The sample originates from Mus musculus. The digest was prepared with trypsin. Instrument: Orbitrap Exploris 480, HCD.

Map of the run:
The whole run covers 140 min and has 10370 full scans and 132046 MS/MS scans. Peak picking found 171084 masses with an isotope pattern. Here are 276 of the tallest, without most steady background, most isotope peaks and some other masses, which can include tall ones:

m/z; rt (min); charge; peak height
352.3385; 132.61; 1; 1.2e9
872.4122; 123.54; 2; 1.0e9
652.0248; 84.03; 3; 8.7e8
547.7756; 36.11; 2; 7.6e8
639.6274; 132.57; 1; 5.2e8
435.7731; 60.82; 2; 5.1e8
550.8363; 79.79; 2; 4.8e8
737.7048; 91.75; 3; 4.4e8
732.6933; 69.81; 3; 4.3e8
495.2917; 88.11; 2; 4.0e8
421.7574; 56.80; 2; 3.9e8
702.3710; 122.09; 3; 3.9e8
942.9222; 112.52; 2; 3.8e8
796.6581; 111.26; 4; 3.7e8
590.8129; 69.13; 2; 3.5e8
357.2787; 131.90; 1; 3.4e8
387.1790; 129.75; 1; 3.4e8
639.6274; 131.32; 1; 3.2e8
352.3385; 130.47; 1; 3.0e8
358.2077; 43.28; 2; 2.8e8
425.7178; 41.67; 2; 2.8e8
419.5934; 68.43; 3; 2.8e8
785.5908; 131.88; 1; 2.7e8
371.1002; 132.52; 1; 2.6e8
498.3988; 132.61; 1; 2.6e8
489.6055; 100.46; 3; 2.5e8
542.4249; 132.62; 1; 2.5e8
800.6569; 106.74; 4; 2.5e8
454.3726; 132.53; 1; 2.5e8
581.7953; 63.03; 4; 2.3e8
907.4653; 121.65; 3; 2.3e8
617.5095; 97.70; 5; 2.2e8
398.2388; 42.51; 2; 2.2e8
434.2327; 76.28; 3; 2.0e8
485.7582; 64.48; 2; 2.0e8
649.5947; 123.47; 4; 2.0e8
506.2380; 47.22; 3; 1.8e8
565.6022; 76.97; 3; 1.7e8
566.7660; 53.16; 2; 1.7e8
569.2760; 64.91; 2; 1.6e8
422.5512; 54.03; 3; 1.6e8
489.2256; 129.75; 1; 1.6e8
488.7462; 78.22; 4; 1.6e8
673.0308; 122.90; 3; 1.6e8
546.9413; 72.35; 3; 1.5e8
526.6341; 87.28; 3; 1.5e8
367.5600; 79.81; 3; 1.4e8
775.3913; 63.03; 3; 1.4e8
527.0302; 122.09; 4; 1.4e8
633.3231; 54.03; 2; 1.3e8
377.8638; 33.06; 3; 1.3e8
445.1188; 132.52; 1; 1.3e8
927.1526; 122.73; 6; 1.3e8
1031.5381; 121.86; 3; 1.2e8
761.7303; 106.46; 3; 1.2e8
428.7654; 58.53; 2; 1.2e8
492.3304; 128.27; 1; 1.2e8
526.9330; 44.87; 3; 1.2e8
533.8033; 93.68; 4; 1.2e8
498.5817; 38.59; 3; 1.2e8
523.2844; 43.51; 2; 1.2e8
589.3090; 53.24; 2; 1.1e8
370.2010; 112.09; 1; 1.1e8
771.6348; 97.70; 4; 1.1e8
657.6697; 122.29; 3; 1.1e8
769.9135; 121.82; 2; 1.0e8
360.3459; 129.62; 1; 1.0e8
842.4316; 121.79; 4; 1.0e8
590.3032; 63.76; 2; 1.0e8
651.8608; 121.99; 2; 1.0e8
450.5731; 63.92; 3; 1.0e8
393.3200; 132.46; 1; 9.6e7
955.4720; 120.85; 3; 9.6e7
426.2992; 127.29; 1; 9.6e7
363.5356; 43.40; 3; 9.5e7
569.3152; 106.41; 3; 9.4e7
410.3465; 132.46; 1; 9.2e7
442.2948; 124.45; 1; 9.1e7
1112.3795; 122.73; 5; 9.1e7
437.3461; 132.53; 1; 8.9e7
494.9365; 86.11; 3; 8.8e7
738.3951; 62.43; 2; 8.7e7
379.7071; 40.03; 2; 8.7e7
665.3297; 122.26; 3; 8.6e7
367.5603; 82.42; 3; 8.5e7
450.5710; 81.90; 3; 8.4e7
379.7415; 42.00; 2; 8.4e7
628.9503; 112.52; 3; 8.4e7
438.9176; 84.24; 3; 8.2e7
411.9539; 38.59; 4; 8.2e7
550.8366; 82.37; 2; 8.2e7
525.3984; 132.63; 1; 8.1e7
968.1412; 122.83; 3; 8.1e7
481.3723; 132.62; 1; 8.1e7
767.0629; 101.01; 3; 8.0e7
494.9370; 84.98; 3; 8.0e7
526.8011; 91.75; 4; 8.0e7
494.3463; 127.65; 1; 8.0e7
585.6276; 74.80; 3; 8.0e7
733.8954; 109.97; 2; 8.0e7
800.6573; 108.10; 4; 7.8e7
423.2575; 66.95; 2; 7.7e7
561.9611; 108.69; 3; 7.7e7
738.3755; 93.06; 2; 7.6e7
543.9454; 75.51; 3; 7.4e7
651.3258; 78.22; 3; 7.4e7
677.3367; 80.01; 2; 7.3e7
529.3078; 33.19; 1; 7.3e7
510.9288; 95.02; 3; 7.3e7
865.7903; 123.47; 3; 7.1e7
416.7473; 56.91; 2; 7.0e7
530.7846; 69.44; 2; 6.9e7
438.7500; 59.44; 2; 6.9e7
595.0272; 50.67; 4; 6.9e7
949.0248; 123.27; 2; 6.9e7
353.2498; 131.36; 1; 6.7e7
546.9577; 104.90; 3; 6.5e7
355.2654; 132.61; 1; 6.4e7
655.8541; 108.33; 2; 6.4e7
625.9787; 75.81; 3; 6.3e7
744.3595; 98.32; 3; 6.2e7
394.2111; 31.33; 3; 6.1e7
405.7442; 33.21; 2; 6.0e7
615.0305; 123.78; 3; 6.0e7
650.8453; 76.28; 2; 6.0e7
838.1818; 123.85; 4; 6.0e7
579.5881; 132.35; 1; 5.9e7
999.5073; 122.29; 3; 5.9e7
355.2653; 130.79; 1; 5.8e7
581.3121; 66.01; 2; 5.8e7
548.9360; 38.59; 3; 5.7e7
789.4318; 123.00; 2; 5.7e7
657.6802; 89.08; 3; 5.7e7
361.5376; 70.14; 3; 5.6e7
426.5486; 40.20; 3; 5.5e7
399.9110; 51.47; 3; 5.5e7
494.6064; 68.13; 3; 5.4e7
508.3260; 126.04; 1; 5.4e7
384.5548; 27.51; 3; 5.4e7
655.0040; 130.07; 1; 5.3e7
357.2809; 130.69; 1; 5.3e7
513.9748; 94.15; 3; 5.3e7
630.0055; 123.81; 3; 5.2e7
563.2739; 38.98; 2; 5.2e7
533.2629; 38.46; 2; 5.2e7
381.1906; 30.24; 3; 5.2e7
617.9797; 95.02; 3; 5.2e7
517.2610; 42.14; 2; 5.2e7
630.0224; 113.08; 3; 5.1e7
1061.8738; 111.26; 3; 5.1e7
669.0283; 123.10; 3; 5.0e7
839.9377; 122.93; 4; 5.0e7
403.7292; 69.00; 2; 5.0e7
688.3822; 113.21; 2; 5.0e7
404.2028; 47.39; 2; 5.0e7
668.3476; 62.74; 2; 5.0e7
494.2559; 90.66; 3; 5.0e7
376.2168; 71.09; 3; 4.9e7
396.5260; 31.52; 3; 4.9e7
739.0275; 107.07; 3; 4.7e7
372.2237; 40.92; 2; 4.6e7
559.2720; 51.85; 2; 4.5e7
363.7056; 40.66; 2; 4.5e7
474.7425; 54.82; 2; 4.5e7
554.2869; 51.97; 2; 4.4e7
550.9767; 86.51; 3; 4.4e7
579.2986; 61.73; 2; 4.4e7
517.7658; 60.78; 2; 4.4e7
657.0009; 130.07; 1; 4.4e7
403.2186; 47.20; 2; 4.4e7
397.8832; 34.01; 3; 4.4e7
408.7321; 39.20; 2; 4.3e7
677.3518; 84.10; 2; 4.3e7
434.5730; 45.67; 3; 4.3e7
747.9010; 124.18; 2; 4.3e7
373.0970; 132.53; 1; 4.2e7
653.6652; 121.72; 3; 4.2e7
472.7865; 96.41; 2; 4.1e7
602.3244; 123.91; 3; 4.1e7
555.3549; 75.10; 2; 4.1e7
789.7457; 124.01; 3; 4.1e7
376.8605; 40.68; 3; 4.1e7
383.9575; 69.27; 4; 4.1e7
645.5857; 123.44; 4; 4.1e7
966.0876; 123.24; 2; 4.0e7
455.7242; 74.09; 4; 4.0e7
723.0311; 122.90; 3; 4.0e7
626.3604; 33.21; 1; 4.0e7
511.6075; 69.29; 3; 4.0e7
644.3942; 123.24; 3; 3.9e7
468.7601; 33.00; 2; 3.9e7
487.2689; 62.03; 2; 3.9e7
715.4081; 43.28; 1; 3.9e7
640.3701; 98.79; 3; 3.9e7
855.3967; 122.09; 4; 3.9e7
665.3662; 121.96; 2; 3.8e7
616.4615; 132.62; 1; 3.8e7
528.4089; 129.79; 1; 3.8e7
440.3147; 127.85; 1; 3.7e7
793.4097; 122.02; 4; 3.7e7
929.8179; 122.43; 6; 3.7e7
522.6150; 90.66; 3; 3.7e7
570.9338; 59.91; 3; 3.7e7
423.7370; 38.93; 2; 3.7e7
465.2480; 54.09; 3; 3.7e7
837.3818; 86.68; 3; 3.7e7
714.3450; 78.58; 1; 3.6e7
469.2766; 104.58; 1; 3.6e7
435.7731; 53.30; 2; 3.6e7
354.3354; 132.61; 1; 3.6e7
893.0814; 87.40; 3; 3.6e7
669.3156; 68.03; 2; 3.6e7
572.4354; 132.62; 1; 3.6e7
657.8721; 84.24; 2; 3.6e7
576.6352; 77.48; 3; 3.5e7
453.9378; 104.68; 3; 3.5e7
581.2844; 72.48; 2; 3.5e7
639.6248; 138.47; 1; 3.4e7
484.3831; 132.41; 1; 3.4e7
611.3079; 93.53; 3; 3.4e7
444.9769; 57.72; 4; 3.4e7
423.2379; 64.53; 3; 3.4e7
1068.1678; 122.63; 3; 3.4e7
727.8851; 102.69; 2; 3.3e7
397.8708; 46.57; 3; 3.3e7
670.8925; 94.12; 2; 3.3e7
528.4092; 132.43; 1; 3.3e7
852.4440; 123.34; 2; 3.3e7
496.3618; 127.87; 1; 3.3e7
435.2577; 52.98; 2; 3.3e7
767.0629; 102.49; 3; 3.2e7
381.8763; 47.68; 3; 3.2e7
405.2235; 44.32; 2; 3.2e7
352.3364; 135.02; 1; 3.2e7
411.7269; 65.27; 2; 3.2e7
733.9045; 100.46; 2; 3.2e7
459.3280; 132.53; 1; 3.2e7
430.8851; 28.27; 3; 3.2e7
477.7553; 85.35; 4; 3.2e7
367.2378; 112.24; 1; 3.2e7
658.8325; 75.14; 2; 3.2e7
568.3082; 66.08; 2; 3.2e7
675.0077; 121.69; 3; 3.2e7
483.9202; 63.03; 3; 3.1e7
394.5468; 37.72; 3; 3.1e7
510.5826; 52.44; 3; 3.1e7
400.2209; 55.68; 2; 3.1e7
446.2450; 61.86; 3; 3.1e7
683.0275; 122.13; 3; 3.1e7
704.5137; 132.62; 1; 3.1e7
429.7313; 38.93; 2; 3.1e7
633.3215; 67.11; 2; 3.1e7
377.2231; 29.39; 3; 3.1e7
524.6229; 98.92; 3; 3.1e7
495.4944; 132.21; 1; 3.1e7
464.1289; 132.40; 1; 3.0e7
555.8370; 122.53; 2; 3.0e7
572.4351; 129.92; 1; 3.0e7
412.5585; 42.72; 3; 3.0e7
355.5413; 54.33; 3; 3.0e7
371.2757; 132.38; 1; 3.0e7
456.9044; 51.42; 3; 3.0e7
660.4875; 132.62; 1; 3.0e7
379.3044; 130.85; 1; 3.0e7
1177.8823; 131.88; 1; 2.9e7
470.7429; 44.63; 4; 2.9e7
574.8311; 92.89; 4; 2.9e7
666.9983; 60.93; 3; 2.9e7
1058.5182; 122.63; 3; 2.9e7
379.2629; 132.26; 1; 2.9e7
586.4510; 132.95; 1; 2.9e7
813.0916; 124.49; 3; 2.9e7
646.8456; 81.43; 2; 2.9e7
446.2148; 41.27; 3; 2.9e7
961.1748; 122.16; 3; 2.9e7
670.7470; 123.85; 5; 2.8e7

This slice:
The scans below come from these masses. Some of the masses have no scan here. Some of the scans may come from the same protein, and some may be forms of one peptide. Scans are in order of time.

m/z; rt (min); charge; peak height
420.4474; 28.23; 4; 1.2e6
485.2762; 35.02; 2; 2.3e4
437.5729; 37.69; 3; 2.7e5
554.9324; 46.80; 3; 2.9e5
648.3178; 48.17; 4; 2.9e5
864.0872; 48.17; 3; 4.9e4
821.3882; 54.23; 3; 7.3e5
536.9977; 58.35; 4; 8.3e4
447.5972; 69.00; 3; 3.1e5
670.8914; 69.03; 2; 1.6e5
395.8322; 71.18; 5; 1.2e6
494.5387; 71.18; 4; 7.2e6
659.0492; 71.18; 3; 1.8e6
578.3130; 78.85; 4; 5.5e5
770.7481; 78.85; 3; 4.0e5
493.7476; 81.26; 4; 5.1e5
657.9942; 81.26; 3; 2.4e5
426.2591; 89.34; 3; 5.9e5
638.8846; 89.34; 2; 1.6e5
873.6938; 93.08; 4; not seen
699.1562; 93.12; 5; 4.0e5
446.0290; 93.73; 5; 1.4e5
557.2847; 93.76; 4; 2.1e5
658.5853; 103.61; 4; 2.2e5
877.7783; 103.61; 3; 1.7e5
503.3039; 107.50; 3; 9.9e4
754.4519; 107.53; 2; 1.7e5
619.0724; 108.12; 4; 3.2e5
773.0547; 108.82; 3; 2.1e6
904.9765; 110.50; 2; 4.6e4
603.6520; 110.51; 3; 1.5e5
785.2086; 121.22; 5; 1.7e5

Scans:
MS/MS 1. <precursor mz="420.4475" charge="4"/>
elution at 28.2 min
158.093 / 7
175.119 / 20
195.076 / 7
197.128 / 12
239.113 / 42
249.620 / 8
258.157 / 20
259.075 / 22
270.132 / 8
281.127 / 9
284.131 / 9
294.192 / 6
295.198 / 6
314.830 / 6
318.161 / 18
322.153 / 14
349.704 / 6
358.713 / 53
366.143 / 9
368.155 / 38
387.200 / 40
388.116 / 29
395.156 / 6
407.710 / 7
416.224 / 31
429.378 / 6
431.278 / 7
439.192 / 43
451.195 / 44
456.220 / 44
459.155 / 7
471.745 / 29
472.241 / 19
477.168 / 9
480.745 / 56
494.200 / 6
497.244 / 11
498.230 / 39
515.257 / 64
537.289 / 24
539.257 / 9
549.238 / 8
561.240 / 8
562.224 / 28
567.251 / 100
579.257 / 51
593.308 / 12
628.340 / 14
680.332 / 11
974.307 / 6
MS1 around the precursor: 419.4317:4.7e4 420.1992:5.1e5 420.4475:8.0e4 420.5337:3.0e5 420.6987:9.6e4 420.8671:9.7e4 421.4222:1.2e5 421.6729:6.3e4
Peptide: EM[Oxidation]EAELEDERKQR
Probability correct: 0.99
Other possibilities: none
From: Myosin-9 (Myh9, Q8VDD5)
Annotated peaks:
158.093 → y1-NH3
175.119 → y1
259.075 → b2-H2O
294.192 → y4++
349.704 → y5-H2O++
358.713 → y5++
388.116 → b3-H2O
407.710 → y6-NH3++
416.224 → y6++
431.278 → y3
459.155 → b4-H2O
471.745 → y7-H2O++
472.241 → y7-NH3++
477.168 → b4
480.745 → y7++
537.289 → y8++
593.308 → y9-NH3++

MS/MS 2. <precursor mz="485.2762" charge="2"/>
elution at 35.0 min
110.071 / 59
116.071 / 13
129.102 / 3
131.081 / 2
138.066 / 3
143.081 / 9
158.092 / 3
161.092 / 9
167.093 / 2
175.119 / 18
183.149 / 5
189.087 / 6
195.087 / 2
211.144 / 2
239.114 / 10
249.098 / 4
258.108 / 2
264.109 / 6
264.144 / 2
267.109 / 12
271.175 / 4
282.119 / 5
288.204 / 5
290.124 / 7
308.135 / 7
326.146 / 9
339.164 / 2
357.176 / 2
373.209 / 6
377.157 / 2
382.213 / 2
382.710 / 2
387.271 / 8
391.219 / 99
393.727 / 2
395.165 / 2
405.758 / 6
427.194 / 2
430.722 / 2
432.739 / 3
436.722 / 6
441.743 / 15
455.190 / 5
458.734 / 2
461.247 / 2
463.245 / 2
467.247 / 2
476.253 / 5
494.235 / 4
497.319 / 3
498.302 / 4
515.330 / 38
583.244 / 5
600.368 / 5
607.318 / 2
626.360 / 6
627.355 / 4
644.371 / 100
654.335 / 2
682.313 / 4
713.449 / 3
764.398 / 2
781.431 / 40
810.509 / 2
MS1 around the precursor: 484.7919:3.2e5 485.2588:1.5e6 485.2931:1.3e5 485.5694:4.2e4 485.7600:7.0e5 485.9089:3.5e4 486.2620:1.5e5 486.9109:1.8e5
Peptide: no confident match

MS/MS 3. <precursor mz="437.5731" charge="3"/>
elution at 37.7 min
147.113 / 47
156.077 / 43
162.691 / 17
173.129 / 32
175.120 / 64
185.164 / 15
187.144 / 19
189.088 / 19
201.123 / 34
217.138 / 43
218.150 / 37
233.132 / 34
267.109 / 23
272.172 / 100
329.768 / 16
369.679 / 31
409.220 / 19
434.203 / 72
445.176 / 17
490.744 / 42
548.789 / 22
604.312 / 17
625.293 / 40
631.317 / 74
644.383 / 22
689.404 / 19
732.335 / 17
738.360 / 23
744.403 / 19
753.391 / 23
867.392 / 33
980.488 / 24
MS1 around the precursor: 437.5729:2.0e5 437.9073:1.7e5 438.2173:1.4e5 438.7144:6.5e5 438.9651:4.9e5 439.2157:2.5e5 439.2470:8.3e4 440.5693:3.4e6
Peptide: SIRHEDELLAK
Probability correct: 0.99
Other possibilities: none
From: Myosin-9 (Myh9, Q8VDD5)
Annotated peaks:
147.113 → y1
173.129 → a2
201.123 → b2
218.150 → y2
369.679 → b6++
409.220 → y7++
434.203 → b7++
490.744 → b8++
738.360 → b6
867.392 → b7
980.488 → b8

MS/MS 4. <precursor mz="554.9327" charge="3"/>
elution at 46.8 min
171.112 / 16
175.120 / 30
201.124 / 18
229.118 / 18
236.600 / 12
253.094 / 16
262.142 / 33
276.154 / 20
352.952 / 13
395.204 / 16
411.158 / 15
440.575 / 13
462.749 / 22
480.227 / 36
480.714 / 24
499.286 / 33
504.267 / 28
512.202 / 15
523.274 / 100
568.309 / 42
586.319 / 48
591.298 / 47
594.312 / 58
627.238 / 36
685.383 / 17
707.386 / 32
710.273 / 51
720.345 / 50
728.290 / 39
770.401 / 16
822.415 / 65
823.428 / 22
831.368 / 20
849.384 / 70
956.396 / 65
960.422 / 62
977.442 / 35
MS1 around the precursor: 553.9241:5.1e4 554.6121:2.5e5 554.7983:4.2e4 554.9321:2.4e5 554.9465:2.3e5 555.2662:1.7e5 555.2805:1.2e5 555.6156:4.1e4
Peptide: HDSATDTIDIAPNHR
Probability correct: 0.99
Other possibilities: none
From: TGF-beta receptor type-1 (Tgfbr1, Q64729)
Annotated peaks:
175.120 → y1
201.124 → internal ID-CO
229.118 → internal ID
253.094 → b2
262.142 → y4++
411.158 → b4
512.202 → b5
523.274 → y4
594.312 → y5
627.238 → b6
707.386 → y6
710.273 → b7-H2O
728.290 → b7
822.415 → y7
956.396 → b9
Apparently also in the isolation window: KEAAVSVQEESDLEK/3 at m/z 554.61, with y2 276.154, b5 499.286, y4 504.267, b6 586.319, y5 591.298, y6 720.345, y7 849.384, y8 977.442

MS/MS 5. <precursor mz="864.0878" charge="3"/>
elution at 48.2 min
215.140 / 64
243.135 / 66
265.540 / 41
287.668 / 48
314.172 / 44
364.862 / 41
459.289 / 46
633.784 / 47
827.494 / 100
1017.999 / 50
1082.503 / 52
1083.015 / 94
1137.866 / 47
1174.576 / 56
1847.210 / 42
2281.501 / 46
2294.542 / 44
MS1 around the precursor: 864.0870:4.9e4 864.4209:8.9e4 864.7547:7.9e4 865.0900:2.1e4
Peptide: LEAIEDDSGRETDSSSAPAVTPSKK
Probability correct: 0.90
Other possibilities: none
From: Ubiquitin carboxyl-terminal hydrolase 14 (Usp14, Q9JMA1)
Annotated peaks:
215.140 → a2
243.135 → b2
314.172 → b3
459.289 → y4
827.494 → y8
1017.999 → y20++
1082.503 → y21++
1174.576 → y23++

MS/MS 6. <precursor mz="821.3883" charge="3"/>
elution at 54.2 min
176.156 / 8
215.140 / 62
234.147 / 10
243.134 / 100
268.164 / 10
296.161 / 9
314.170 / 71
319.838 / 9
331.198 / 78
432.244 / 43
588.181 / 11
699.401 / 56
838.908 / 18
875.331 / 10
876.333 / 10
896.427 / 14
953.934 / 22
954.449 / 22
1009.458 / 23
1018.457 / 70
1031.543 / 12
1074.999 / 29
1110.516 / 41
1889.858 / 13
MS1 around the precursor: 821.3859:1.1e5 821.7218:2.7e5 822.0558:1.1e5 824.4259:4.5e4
Compared with scan 5, this peptide measures about 128.10 Da lighter. The peaks in common include that scan's b2 and b3. Moved by the same mass, divided by the ion's charge: that scan's y4 to 331.198 (y3 here), y8 to 699.401 (y7 here), y20++ to 953.934 (y19++ here), y21++ to 1018.457 (y20++ here), y23++ to 1110.516 (y22++ here).
Peptide: LEAIEDDSGRETDSSSAPAVTPSK
Probability correct: 0.90
Other possibilities: none
From: Ubiquitin carboxyl-terminal hydrolase 14 (Usp14, Q9JMA1)
Annotated peaks:
215.140 → a2
234.147 → y2
243.134 → b2
268.164 → internal PAV
296.161 → b3-H2O
314.170 → b3
331.198 → y3
432.244 → y4
699.401 → y7
838.908 → y17++
896.427 → y18++
953.934 → y19++
1009.458 → y20-H2O++
1018.457 → y20++
1031.543 → y11
1074.999 → y21++
1110.516 → y22++

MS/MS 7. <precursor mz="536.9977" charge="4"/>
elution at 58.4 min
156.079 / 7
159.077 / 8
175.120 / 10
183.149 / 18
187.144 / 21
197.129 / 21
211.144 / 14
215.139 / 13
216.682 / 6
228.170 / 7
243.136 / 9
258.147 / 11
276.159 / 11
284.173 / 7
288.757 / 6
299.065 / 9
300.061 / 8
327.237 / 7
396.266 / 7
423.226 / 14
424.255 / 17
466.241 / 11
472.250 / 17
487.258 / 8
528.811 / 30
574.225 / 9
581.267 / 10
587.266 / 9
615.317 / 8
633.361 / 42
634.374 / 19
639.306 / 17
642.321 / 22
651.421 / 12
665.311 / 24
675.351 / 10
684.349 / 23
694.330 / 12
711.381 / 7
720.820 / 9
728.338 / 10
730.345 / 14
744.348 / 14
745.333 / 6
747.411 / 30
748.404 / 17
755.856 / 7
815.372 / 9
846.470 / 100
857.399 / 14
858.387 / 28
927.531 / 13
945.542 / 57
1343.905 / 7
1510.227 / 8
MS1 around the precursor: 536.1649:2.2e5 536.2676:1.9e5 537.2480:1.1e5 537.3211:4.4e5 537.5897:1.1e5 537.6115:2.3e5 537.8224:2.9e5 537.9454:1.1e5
Peptide: QGGSPM[Oxidation]IEGVDDAKEMAHTR
Probability correct: 0.90
Other possibilities: none
From: Unconventional myosin-Va (Myo5a, Q99104)
Annotated peaks:
175.120 → y1
472.250 → y8++
574.225 → b6
587.266 → y10++
665.311 → y12++
720.820 → y13-H2O++
744.348 → y6

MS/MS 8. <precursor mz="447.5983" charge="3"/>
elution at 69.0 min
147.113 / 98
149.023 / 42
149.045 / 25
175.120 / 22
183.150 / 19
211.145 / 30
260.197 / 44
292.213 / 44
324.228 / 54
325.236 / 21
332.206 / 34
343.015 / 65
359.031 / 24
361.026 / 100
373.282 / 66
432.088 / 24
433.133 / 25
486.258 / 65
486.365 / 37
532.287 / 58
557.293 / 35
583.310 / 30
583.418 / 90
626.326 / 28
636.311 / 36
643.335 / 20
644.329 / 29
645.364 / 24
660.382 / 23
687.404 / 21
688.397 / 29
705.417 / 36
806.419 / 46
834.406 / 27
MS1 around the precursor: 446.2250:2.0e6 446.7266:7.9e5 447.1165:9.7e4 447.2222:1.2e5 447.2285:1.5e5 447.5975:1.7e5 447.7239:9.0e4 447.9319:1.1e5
Peptide: KIEDASNPLLLK
Probability correct: 0.99
Other possibilities: none
From: MAP kinase-activated protein kinase 2 (Mapkapk2, P49138)
Annotated peaks:
147.113 → y1
183.150 → internal PL-CO
211.145 → internal PL
260.197 → y2
292.213 → y5++
324.228 → internal PLL
373.282 → y3
486.258 → b4
486.365 → y4
557.293 → b5
583.418 → y5
644.329 → b6

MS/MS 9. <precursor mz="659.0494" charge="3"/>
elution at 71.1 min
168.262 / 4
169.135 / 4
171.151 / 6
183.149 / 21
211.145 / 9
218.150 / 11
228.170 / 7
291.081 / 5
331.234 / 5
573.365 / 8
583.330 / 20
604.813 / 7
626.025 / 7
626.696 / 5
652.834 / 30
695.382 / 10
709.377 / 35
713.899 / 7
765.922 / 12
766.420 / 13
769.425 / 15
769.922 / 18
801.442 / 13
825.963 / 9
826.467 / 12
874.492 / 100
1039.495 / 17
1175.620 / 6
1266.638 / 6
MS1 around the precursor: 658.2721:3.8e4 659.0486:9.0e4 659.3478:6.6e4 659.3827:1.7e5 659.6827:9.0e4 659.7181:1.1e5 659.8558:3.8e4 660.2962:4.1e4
Peptide: VKPLLNSIRHEDELLAK
Probability correct: 0.90
Other possibilities: none
From: Myosin-9 (Myh9, Q8VDD5)
Annotated peaks:
211.145 → b2-NH3
218.150 → y2
228.170 → b2
331.234 → y3
573.365 → y5
583.330 → y15+++
626.025 → y16+++
766.420 → b13++
769.425 → y13++
769.922 → y13++ M+1
825.963 → y14++
826.467 → y14++ M+1
874.492 → y15++

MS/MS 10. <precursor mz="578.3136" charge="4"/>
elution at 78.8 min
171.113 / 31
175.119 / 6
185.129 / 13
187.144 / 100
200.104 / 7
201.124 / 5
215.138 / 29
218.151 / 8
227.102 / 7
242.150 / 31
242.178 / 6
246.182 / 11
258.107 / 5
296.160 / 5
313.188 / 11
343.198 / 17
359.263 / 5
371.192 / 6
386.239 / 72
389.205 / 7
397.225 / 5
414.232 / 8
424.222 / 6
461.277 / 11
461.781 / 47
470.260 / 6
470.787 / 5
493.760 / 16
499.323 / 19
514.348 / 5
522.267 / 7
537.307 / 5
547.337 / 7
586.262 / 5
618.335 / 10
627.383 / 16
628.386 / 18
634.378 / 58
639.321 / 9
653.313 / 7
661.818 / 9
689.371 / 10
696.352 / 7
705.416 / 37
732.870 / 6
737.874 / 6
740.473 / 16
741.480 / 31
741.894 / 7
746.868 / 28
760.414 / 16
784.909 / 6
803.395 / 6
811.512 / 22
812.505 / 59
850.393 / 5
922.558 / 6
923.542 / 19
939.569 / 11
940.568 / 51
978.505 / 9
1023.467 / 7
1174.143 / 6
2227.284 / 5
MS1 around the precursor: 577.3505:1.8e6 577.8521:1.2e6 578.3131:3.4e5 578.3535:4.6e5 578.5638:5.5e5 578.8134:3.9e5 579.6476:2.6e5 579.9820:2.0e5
Peptide: GLALDGQLKHEDTNLASSTIVK
Probability correct: 0.99
Other possibilities: none
From: Beta-arrestin-2 (Arrb2, Q91YI4)
Annotated peaks:
171.113 → b2
242.150 → b3
246.182 → y2
359.263 → y3
389.205 → internal SSTI
470.260 → b5
547.337 → y5
634.378 → y6
639.321 → b12++
705.416 → y7
737.874 → b14-H2O++
746.868 → b14++
978.505 → y18++

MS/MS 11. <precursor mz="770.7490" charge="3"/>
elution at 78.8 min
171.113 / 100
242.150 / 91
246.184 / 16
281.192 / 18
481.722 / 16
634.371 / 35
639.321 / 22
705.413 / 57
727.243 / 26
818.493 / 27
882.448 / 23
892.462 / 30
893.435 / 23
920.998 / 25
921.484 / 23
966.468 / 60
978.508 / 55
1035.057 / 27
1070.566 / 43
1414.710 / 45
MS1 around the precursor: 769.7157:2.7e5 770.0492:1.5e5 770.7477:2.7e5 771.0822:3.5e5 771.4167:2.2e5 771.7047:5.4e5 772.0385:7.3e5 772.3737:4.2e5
The same neutral mass as scan 10, in a different charge state and at about the same time. Shared peaks include scan 10's b2, b3, b12++, y2, y6, y7 and y18++.
Peptide: GLALDGQLKHEDTNLASSTIVK
Probability correct: 0.99
Other possibilities: none
From: Beta-arrestin-2 (Arrb2, Q91YI4)
Annotated peaks:
171.113 → b2
242.150 → b3
246.184 → y2
634.371 → y6
639.321 → b12++
705.413 → y7
818.493 → y8
882.448 → b17++
920.998 → y17++
978.508 → y18++
1035.057 → y19++
1070.566 → y20++
1414.710 → y13

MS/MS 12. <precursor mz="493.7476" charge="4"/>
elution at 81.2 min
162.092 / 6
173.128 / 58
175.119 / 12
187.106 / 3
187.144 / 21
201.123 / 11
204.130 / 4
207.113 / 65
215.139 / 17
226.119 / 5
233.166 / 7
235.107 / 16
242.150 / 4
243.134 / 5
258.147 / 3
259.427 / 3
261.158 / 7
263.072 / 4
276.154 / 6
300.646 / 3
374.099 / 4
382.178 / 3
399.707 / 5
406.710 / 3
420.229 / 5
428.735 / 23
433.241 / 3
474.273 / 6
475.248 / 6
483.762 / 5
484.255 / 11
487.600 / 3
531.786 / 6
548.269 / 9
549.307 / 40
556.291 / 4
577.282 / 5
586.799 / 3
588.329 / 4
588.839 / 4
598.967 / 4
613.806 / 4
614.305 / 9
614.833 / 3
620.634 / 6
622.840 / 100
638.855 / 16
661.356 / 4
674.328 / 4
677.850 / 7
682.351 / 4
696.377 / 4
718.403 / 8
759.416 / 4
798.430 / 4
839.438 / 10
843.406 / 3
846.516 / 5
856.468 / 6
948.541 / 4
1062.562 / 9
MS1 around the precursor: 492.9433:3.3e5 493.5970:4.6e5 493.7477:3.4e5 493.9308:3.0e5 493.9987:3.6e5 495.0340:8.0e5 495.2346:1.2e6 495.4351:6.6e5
Peptide: LEM[Oxidation]DLKDLEAHIDTANK
Probability correct: 0.90
Other possibilities: none
From: Myosin-9 (Myh9, Q8VDD5)
Annotated peaks:
215.139 → a2
243.134 → b2
261.158 → y2
399.707 → y7++
433.241 → y4
548.269 → y5
556.291 → y10++
577.282 → y15+++
613.806 → y11++
661.356 → y6
677.850 → y12++
843.406 → b7-H2O

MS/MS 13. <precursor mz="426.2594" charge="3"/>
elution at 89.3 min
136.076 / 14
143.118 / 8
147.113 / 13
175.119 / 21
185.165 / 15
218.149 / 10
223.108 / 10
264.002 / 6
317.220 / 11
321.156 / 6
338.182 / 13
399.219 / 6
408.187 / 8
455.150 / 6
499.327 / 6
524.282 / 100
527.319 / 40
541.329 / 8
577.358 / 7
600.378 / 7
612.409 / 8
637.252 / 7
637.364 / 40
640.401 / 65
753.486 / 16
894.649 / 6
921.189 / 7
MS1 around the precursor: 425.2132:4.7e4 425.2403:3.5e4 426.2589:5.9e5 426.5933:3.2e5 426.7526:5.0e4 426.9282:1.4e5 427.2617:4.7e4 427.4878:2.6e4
Peptide: KEVLGILVSYR
Probability correct: 0.99
Other possibilities: none
From: Beta-arrestin-2 (Arrb2, Q91YI4)
Annotated peaks:
136.076 → immonium Y
175.119 → y1
321.156 → y2-NH3
338.182 → y2
408.187 → y3-NH3
524.282 → y4
527.319 → b5
612.409 → a6
637.364 → y5
640.401 → b6
753.486 → b7

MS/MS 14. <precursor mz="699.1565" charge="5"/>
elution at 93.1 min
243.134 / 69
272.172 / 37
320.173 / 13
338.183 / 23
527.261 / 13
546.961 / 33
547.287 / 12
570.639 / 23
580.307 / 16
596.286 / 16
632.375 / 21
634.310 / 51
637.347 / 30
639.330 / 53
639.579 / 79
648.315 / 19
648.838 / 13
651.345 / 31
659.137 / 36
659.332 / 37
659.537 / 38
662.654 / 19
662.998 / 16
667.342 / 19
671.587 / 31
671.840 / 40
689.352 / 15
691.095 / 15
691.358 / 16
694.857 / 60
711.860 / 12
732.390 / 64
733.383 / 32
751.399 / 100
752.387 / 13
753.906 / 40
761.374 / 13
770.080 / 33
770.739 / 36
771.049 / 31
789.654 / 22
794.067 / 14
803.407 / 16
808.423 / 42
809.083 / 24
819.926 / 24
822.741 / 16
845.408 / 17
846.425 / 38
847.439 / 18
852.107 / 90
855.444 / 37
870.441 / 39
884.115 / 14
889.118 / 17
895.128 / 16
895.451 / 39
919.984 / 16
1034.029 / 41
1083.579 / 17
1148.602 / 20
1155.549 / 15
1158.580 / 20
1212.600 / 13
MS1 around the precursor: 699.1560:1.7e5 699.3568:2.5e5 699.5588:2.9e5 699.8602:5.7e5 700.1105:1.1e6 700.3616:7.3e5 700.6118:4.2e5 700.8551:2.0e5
Peptide: SLHLEASLDKELYYHGEPLNVNVHVTNNSAK
Probability correct: 0.90
Other possibilities: none
From: Beta-arrestin-2 (Arrb2, Q91YI4)
Annotated peaks:
320.173 → b3-H2O
338.183 → b3
580.307 → b5
634.310 → y6
648.838 → y12++
651.345 → b6
659.137 → y29^5
659.332 → y29^5 M+1
659.537 → y29^5 M+2
662.654 → b17+++
733.383 → y7
753.906 → y14++
870.441 → y8

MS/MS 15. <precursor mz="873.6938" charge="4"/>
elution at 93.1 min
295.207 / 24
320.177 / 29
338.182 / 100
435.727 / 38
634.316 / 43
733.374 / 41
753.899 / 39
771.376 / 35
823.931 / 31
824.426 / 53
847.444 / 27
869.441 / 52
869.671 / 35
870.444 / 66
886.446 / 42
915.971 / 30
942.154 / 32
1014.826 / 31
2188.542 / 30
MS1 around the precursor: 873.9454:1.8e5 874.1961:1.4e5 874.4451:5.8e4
Same neutral mass as scan 14, in a different charge state and at about the same time. Recurring here: that scan's b3, y6, y8 and y14++.
Peptide: SLHLEASLDKELYYHGEPLNVNVHVTNNSAK
Probability correct: 0.60
Other possibilities: another sequence or form 0.40
From: Beta-arrestin-2 (Arrb2, Q91YI4), if the peptide is right
Annotated peaks:
338.182 → b3
435.727 → y8++
634.316 → y6
753.899 → y14++
869.441 → precursor-NH3++++
870.444 → y8

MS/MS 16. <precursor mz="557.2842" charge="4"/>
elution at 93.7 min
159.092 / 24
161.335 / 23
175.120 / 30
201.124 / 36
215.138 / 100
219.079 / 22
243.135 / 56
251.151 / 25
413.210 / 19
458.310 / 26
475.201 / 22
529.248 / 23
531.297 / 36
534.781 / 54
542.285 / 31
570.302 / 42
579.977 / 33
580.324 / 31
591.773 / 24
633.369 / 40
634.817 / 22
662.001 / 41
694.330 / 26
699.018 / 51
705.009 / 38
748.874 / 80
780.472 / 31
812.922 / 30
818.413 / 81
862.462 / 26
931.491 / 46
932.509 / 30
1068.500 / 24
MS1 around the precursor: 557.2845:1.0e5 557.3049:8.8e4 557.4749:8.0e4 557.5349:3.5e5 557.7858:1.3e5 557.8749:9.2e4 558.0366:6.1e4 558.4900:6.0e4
Peptide: LEMDLKDLEAHIDTANKNR
Probability correct: 0.99
Other possibilities: none
From: Myosin-9 (Myh9, Q8VDD5)
Annotated peaks:
175.120 → y1
215.138 → a2
243.135 → b2
251.151 → internal HI
531.297 → y4
534.781 → y9++
542.285 → y14+++
570.302 → y10++
579.977 → y15+++
634.817 → y11++
662.001 → y17+++
705.009 → y18+++
748.874 → y13++
812.922 → y14++
818.413 → y7
931.491 → y8

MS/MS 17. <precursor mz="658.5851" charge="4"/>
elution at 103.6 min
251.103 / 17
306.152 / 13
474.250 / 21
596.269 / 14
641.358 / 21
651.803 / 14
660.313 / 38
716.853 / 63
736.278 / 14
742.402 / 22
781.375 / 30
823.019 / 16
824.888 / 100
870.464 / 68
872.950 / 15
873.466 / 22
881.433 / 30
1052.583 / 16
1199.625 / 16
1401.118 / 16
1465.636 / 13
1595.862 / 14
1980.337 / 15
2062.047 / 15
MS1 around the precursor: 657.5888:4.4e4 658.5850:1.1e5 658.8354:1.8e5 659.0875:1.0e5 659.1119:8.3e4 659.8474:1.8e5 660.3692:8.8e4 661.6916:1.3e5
Peptide: IRELETQISELQEDLESERASR
Probability correct: 0.90
Other possibilities: none
From: Myosin-9 (Myh9, Q8VDD5)
Annotated peaks:
474.250 → y8++
641.358 → b5
651.803 → y11-NH3++
660.313 → y11++
716.853 → y12++
742.402 → b6
781.375 → y13++
824.888 → y14++
870.464 → b7
881.433 → y15++
1052.583 → b9-H2O
1199.625 → b10

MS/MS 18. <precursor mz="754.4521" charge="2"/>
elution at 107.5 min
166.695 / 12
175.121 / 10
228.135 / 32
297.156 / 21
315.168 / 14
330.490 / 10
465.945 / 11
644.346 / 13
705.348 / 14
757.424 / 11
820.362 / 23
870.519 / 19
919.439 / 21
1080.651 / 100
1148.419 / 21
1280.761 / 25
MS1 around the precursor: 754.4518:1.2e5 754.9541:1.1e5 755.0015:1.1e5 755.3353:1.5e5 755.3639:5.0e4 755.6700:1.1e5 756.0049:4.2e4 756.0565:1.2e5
Peptide: VQSLPLLLNQAGVR
Probability correct: 0.99
Other possibilities: none
From: Heparan N-sulfatase (Sgsh, Q9EQ08)
Annotated peaks:
175.121 → y1
228.135 → b2
297.156 → b3-H2O
315.168 → b3
644.346 → y6
757.424 → y7
870.519 → y8
1080.651 → y10
1280.761 → y12

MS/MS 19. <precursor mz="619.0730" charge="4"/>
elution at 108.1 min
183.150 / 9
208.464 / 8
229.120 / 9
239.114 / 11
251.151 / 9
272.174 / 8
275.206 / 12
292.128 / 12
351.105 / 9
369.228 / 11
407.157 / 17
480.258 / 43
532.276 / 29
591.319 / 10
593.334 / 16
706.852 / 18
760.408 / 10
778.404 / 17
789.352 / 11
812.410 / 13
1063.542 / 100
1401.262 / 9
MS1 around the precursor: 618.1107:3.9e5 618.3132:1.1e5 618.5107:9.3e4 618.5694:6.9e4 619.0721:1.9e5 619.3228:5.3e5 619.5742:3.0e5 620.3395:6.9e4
Peptide: HTLQLQGLDSGFIPSVQDFDKK
Probability correct: 0.60
Other possibilities: another sequence or form 0.40
From: Oxysterol-binding protein-related protein 9 (Osbpl9, A2A8Z1), if the peptide is right
Annotated peaks:
229.120 → internal LD
239.114 → b2
275.206 → y2
292.128 → internal SGF
407.157 → internal DSGF
480.258 → b4
532.276 → y9++
593.334 → b5
760.408 → b7-H2O
1063.542 → y9

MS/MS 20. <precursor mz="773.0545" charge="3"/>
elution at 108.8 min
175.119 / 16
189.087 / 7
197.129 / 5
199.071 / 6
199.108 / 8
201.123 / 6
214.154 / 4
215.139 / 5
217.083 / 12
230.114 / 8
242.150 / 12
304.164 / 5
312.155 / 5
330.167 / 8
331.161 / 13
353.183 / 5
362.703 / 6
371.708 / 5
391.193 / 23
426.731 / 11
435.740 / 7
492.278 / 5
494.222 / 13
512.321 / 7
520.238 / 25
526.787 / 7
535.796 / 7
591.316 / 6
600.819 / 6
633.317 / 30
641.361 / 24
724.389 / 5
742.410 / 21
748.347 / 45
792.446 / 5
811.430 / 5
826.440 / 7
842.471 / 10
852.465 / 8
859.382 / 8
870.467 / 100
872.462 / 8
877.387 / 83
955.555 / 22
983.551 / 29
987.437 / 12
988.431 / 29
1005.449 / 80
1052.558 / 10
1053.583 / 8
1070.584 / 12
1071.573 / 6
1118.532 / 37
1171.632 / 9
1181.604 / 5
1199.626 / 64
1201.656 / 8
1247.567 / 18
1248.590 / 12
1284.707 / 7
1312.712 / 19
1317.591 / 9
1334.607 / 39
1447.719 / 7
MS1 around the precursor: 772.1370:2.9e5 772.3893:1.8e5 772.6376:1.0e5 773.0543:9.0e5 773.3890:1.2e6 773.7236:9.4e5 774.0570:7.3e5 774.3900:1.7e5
Compared with scan 17, this peptide measures about 314.17 Da lighter. Shared peaks include that scan's b5, b6, b7 and b10.
Peptide: IRELETQISELQEDLESER
Probability correct: 0.99
Other possibilities: none
From: Myosin-9 (Myh9, Q8VDD5)
Annotated peaks:
175.119 → y1
189.087 → internal SE-CO
199.071 → internal SE-H2O
201.123 → internal IS
214.154 → internal QI-CO
217.083 → internal SE
230.114 → internal TQ
242.150 → internal QI
304.164 → y2
312.155 → internal ISE-H2O
330.167 → internal ISE
362.703 → b6-H2O++
371.708 → b6++
391.193 → y3
426.731 → b7-H2O++
435.740 → b7++
492.278 → b8++
494.222 → y8-H2O++
512.321 → b4
520.238 → y4
526.787 → b9-H2O++
535.796 → b9++
591.316 → b10-H2O++
633.317 → y5
641.361 → b5
742.410 → b6
748.347 → y6
842.471 → a7
852.465 → b7-H2O
859.382 → y7-H2O
870.467 → b7
877.387 → y7
955.555 → a8
983.551 → b8
987.437 → y8-H2O
1005.449 → y8
1070.584 → b9
1118.532 → y9
1171.632 → a10
1199.626 → b10
1247.567 → y10
1284.707 → a11
1312.712 → b11
1317.591 → y11-NH3
1334.607 → y11

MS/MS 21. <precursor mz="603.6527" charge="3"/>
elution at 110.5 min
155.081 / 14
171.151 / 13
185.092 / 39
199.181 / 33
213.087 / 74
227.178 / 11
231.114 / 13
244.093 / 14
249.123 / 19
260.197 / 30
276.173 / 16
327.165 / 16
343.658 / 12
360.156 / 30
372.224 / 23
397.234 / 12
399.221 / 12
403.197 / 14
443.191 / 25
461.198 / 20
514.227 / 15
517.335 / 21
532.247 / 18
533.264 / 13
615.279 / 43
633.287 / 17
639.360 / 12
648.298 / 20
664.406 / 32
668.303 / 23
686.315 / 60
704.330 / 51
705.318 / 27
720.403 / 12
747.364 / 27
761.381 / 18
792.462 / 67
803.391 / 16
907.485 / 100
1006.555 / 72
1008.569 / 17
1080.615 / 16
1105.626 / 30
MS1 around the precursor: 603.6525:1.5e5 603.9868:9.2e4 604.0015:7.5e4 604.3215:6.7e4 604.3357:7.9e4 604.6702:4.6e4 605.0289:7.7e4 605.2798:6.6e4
Peptide: PDFTATAVVDGAFKEIK
Probability correct: 0.99
Other possibilities: none
From: Peroxiredoxin-2 (Prdx2, Q61171)
Annotated peaks:
185.092 → a2
213.087 → b2
231.114 → internal FT-H2O
244.093 → internal DGA
249.123 → internal FT
260.197 → y2
276.173 → internal FK
360.156 → b3
443.191 → b4-H2O
461.198 → b4
514.227 → b5-H2O
517.335 → y4
532.247 → b5
615.279 → b6-H2O
633.287 → b6
639.360 → y12++
664.406 → y5
686.315 → b7-H2O
704.330 → b7
792.462 → y7
803.391 → b8
907.485 → y8
1006.555 → y9
1105.626 → y10

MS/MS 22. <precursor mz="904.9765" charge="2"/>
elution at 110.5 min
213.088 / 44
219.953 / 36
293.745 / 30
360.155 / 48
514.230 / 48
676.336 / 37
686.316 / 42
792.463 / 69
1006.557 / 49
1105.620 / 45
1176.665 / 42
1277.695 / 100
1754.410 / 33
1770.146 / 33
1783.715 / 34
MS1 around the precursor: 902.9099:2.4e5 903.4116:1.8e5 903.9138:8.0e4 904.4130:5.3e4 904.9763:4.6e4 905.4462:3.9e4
Same neutral mass as scan 21, at another charge and at about the same time. Shared peaks include scan 21's b2, b3, y7, y9 and y10.
Peptide: PDFTATAVVDGAFKEIK
Probability correct: 0.90
Other possibilities: none
From: Peroxiredoxin-2 (Prdx2, Q61171)
Annotated peaks:
213.088 → b2
360.155 → b3
514.230 → b5-H2O
686.316 → b7-H2O
792.463 → y7
1006.557 → y9
1105.620 → y10
1176.665 → y11
1277.695 → y12

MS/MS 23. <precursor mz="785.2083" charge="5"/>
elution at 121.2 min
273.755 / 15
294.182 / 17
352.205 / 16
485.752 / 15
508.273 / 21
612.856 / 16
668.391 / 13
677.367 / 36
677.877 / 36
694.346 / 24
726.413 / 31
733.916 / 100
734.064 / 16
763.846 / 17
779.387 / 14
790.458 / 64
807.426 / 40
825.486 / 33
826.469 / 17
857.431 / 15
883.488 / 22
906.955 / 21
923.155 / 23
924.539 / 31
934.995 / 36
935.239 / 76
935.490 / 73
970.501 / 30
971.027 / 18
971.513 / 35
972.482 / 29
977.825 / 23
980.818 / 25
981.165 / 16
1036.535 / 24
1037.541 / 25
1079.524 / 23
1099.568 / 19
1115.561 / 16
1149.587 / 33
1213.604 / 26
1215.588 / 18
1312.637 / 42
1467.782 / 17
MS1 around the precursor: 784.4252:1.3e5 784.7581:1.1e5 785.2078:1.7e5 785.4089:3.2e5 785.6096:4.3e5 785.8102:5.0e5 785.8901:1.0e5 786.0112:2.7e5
Peptide: GQPPVVDGELYNEVKVEESSWLIEDGKVVTVHLEK
Probability correct: 0.90
Other possibilities: none
From: Nuclear migration protein nudC (Nudc, O35685)
Annotated peaks:
294.182 → internal PPV
508.273 → internal PPVVD
612.856 → y11++
677.367 → y12++
726.413 → y6
733.916 → y13++
790.458 → y14++
825.486 → y7
883.488 → y15++
923.155 → y24+++
924.539 → y8
1099.568 → y19++
1115.561 → y29+++

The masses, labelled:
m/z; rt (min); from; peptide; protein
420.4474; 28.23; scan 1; EM[Oxidation]EAELEDERKQR; Myh9
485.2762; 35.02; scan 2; unknown; -
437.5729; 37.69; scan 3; SIRHEDELLAK; Myh9
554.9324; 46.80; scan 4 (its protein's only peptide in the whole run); HDSATDTIDIAPNHR; Tgfbr1 (rests on one peptide)
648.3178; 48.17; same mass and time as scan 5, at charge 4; LEAIEDDSGRETDSSSAPAVTPSKK; Usp14
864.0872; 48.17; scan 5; LEAIEDDSGRETDSSSAPAVTPSKK; Usp14
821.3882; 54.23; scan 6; LEAIEDDSGRETDSSSAPAVTPSK; Usp14
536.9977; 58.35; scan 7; QGGSPM[Oxidation]IEGVDDAKEMAHTR; Myo5a
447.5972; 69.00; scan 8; KIEDASNPLLLK; Mapkapk2
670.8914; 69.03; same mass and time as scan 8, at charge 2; KIEDASNPLLLK; Mapkapk2
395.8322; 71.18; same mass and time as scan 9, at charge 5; VKPLLNSIRHEDELLAK; Myh9
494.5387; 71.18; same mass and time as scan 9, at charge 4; VKPLLNSIRHEDELLAK; Myh9
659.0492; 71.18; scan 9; VKPLLNSIRHEDELLAK; Myh9
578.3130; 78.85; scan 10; GLALDGQLKHEDTNLASSTIVK; Arrb2
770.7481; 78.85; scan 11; GLALDGQLKHEDTNLASSTIVK; Arrb2
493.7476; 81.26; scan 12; LEM[Oxidation]DLKDLEAHIDTANK; Myh9
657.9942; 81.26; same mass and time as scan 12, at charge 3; LEM[Oxidation]DLKDLEAHIDTANK; Myh9
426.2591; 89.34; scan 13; KEVLGILVSYR; Arrb2
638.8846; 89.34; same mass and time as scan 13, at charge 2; KEVLGILVSYR; Arrb2
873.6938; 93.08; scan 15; SLHLEASLDKELYYHGEPLNVNVHVTNNSAK (uncertain); Arrb2, if the peptide is right
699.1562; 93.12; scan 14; SLHLEASLDKELYYHGEPLNVNVHVTNNSAK; Arrb2
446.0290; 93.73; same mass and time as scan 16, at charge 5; LEMDLKDLEAHIDTANKNR; Myh9
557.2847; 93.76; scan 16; LEMDLKDLEAHIDTANKNR; Myh9
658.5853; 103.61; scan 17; IRELETQISELQEDLESERASR; Myh9
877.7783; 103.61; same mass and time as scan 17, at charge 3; IRELETQISELQEDLESERASR; Myh9
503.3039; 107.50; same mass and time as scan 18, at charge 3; VQSLPLLLNQAGVR; Sgsh
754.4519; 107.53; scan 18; VQSLPLLLNQAGVR; Sgsh
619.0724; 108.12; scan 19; HTLQLQGLDSGFIPSVQDFDKK (uncertain); Osbpl9, if the peptide is right
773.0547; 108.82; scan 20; IRELETQISELQEDLESER; Myh9
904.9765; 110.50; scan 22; PDFTATAVVDGAFKEIK; Prdx2
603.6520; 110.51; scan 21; PDFTATAVVDGAFKEIK; Prdx2
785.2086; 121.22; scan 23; GQPPVVDGELYNEVKVEESSWLIEDGKVVTVHLEK; Nudc

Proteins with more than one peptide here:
- Scans 1, 3, 9, 12, 16, 17 and 20: 7 peptides of Myosin-9 (Myh9, Q8VDD5). These scans cover residues 834-850, 1106-1127, 1593-1605 and 1615-1633 of its 1960 residues.
- Scans 5 and 6: 2 peptides of Ubiquitin carboxyl-terminal hydrolase 14 (Usp14, Q9JMA1). These scans cover residues 215-239 of its 493 residues.
- Scans 10, 11, 13 and 14: 3 peptides of Beta-arrestin-2 (Arrb2, Q91YI4). These scans cover residues 198-228, 288-309 and 314-324 of its 410 residues. Scan 15 may belong here too.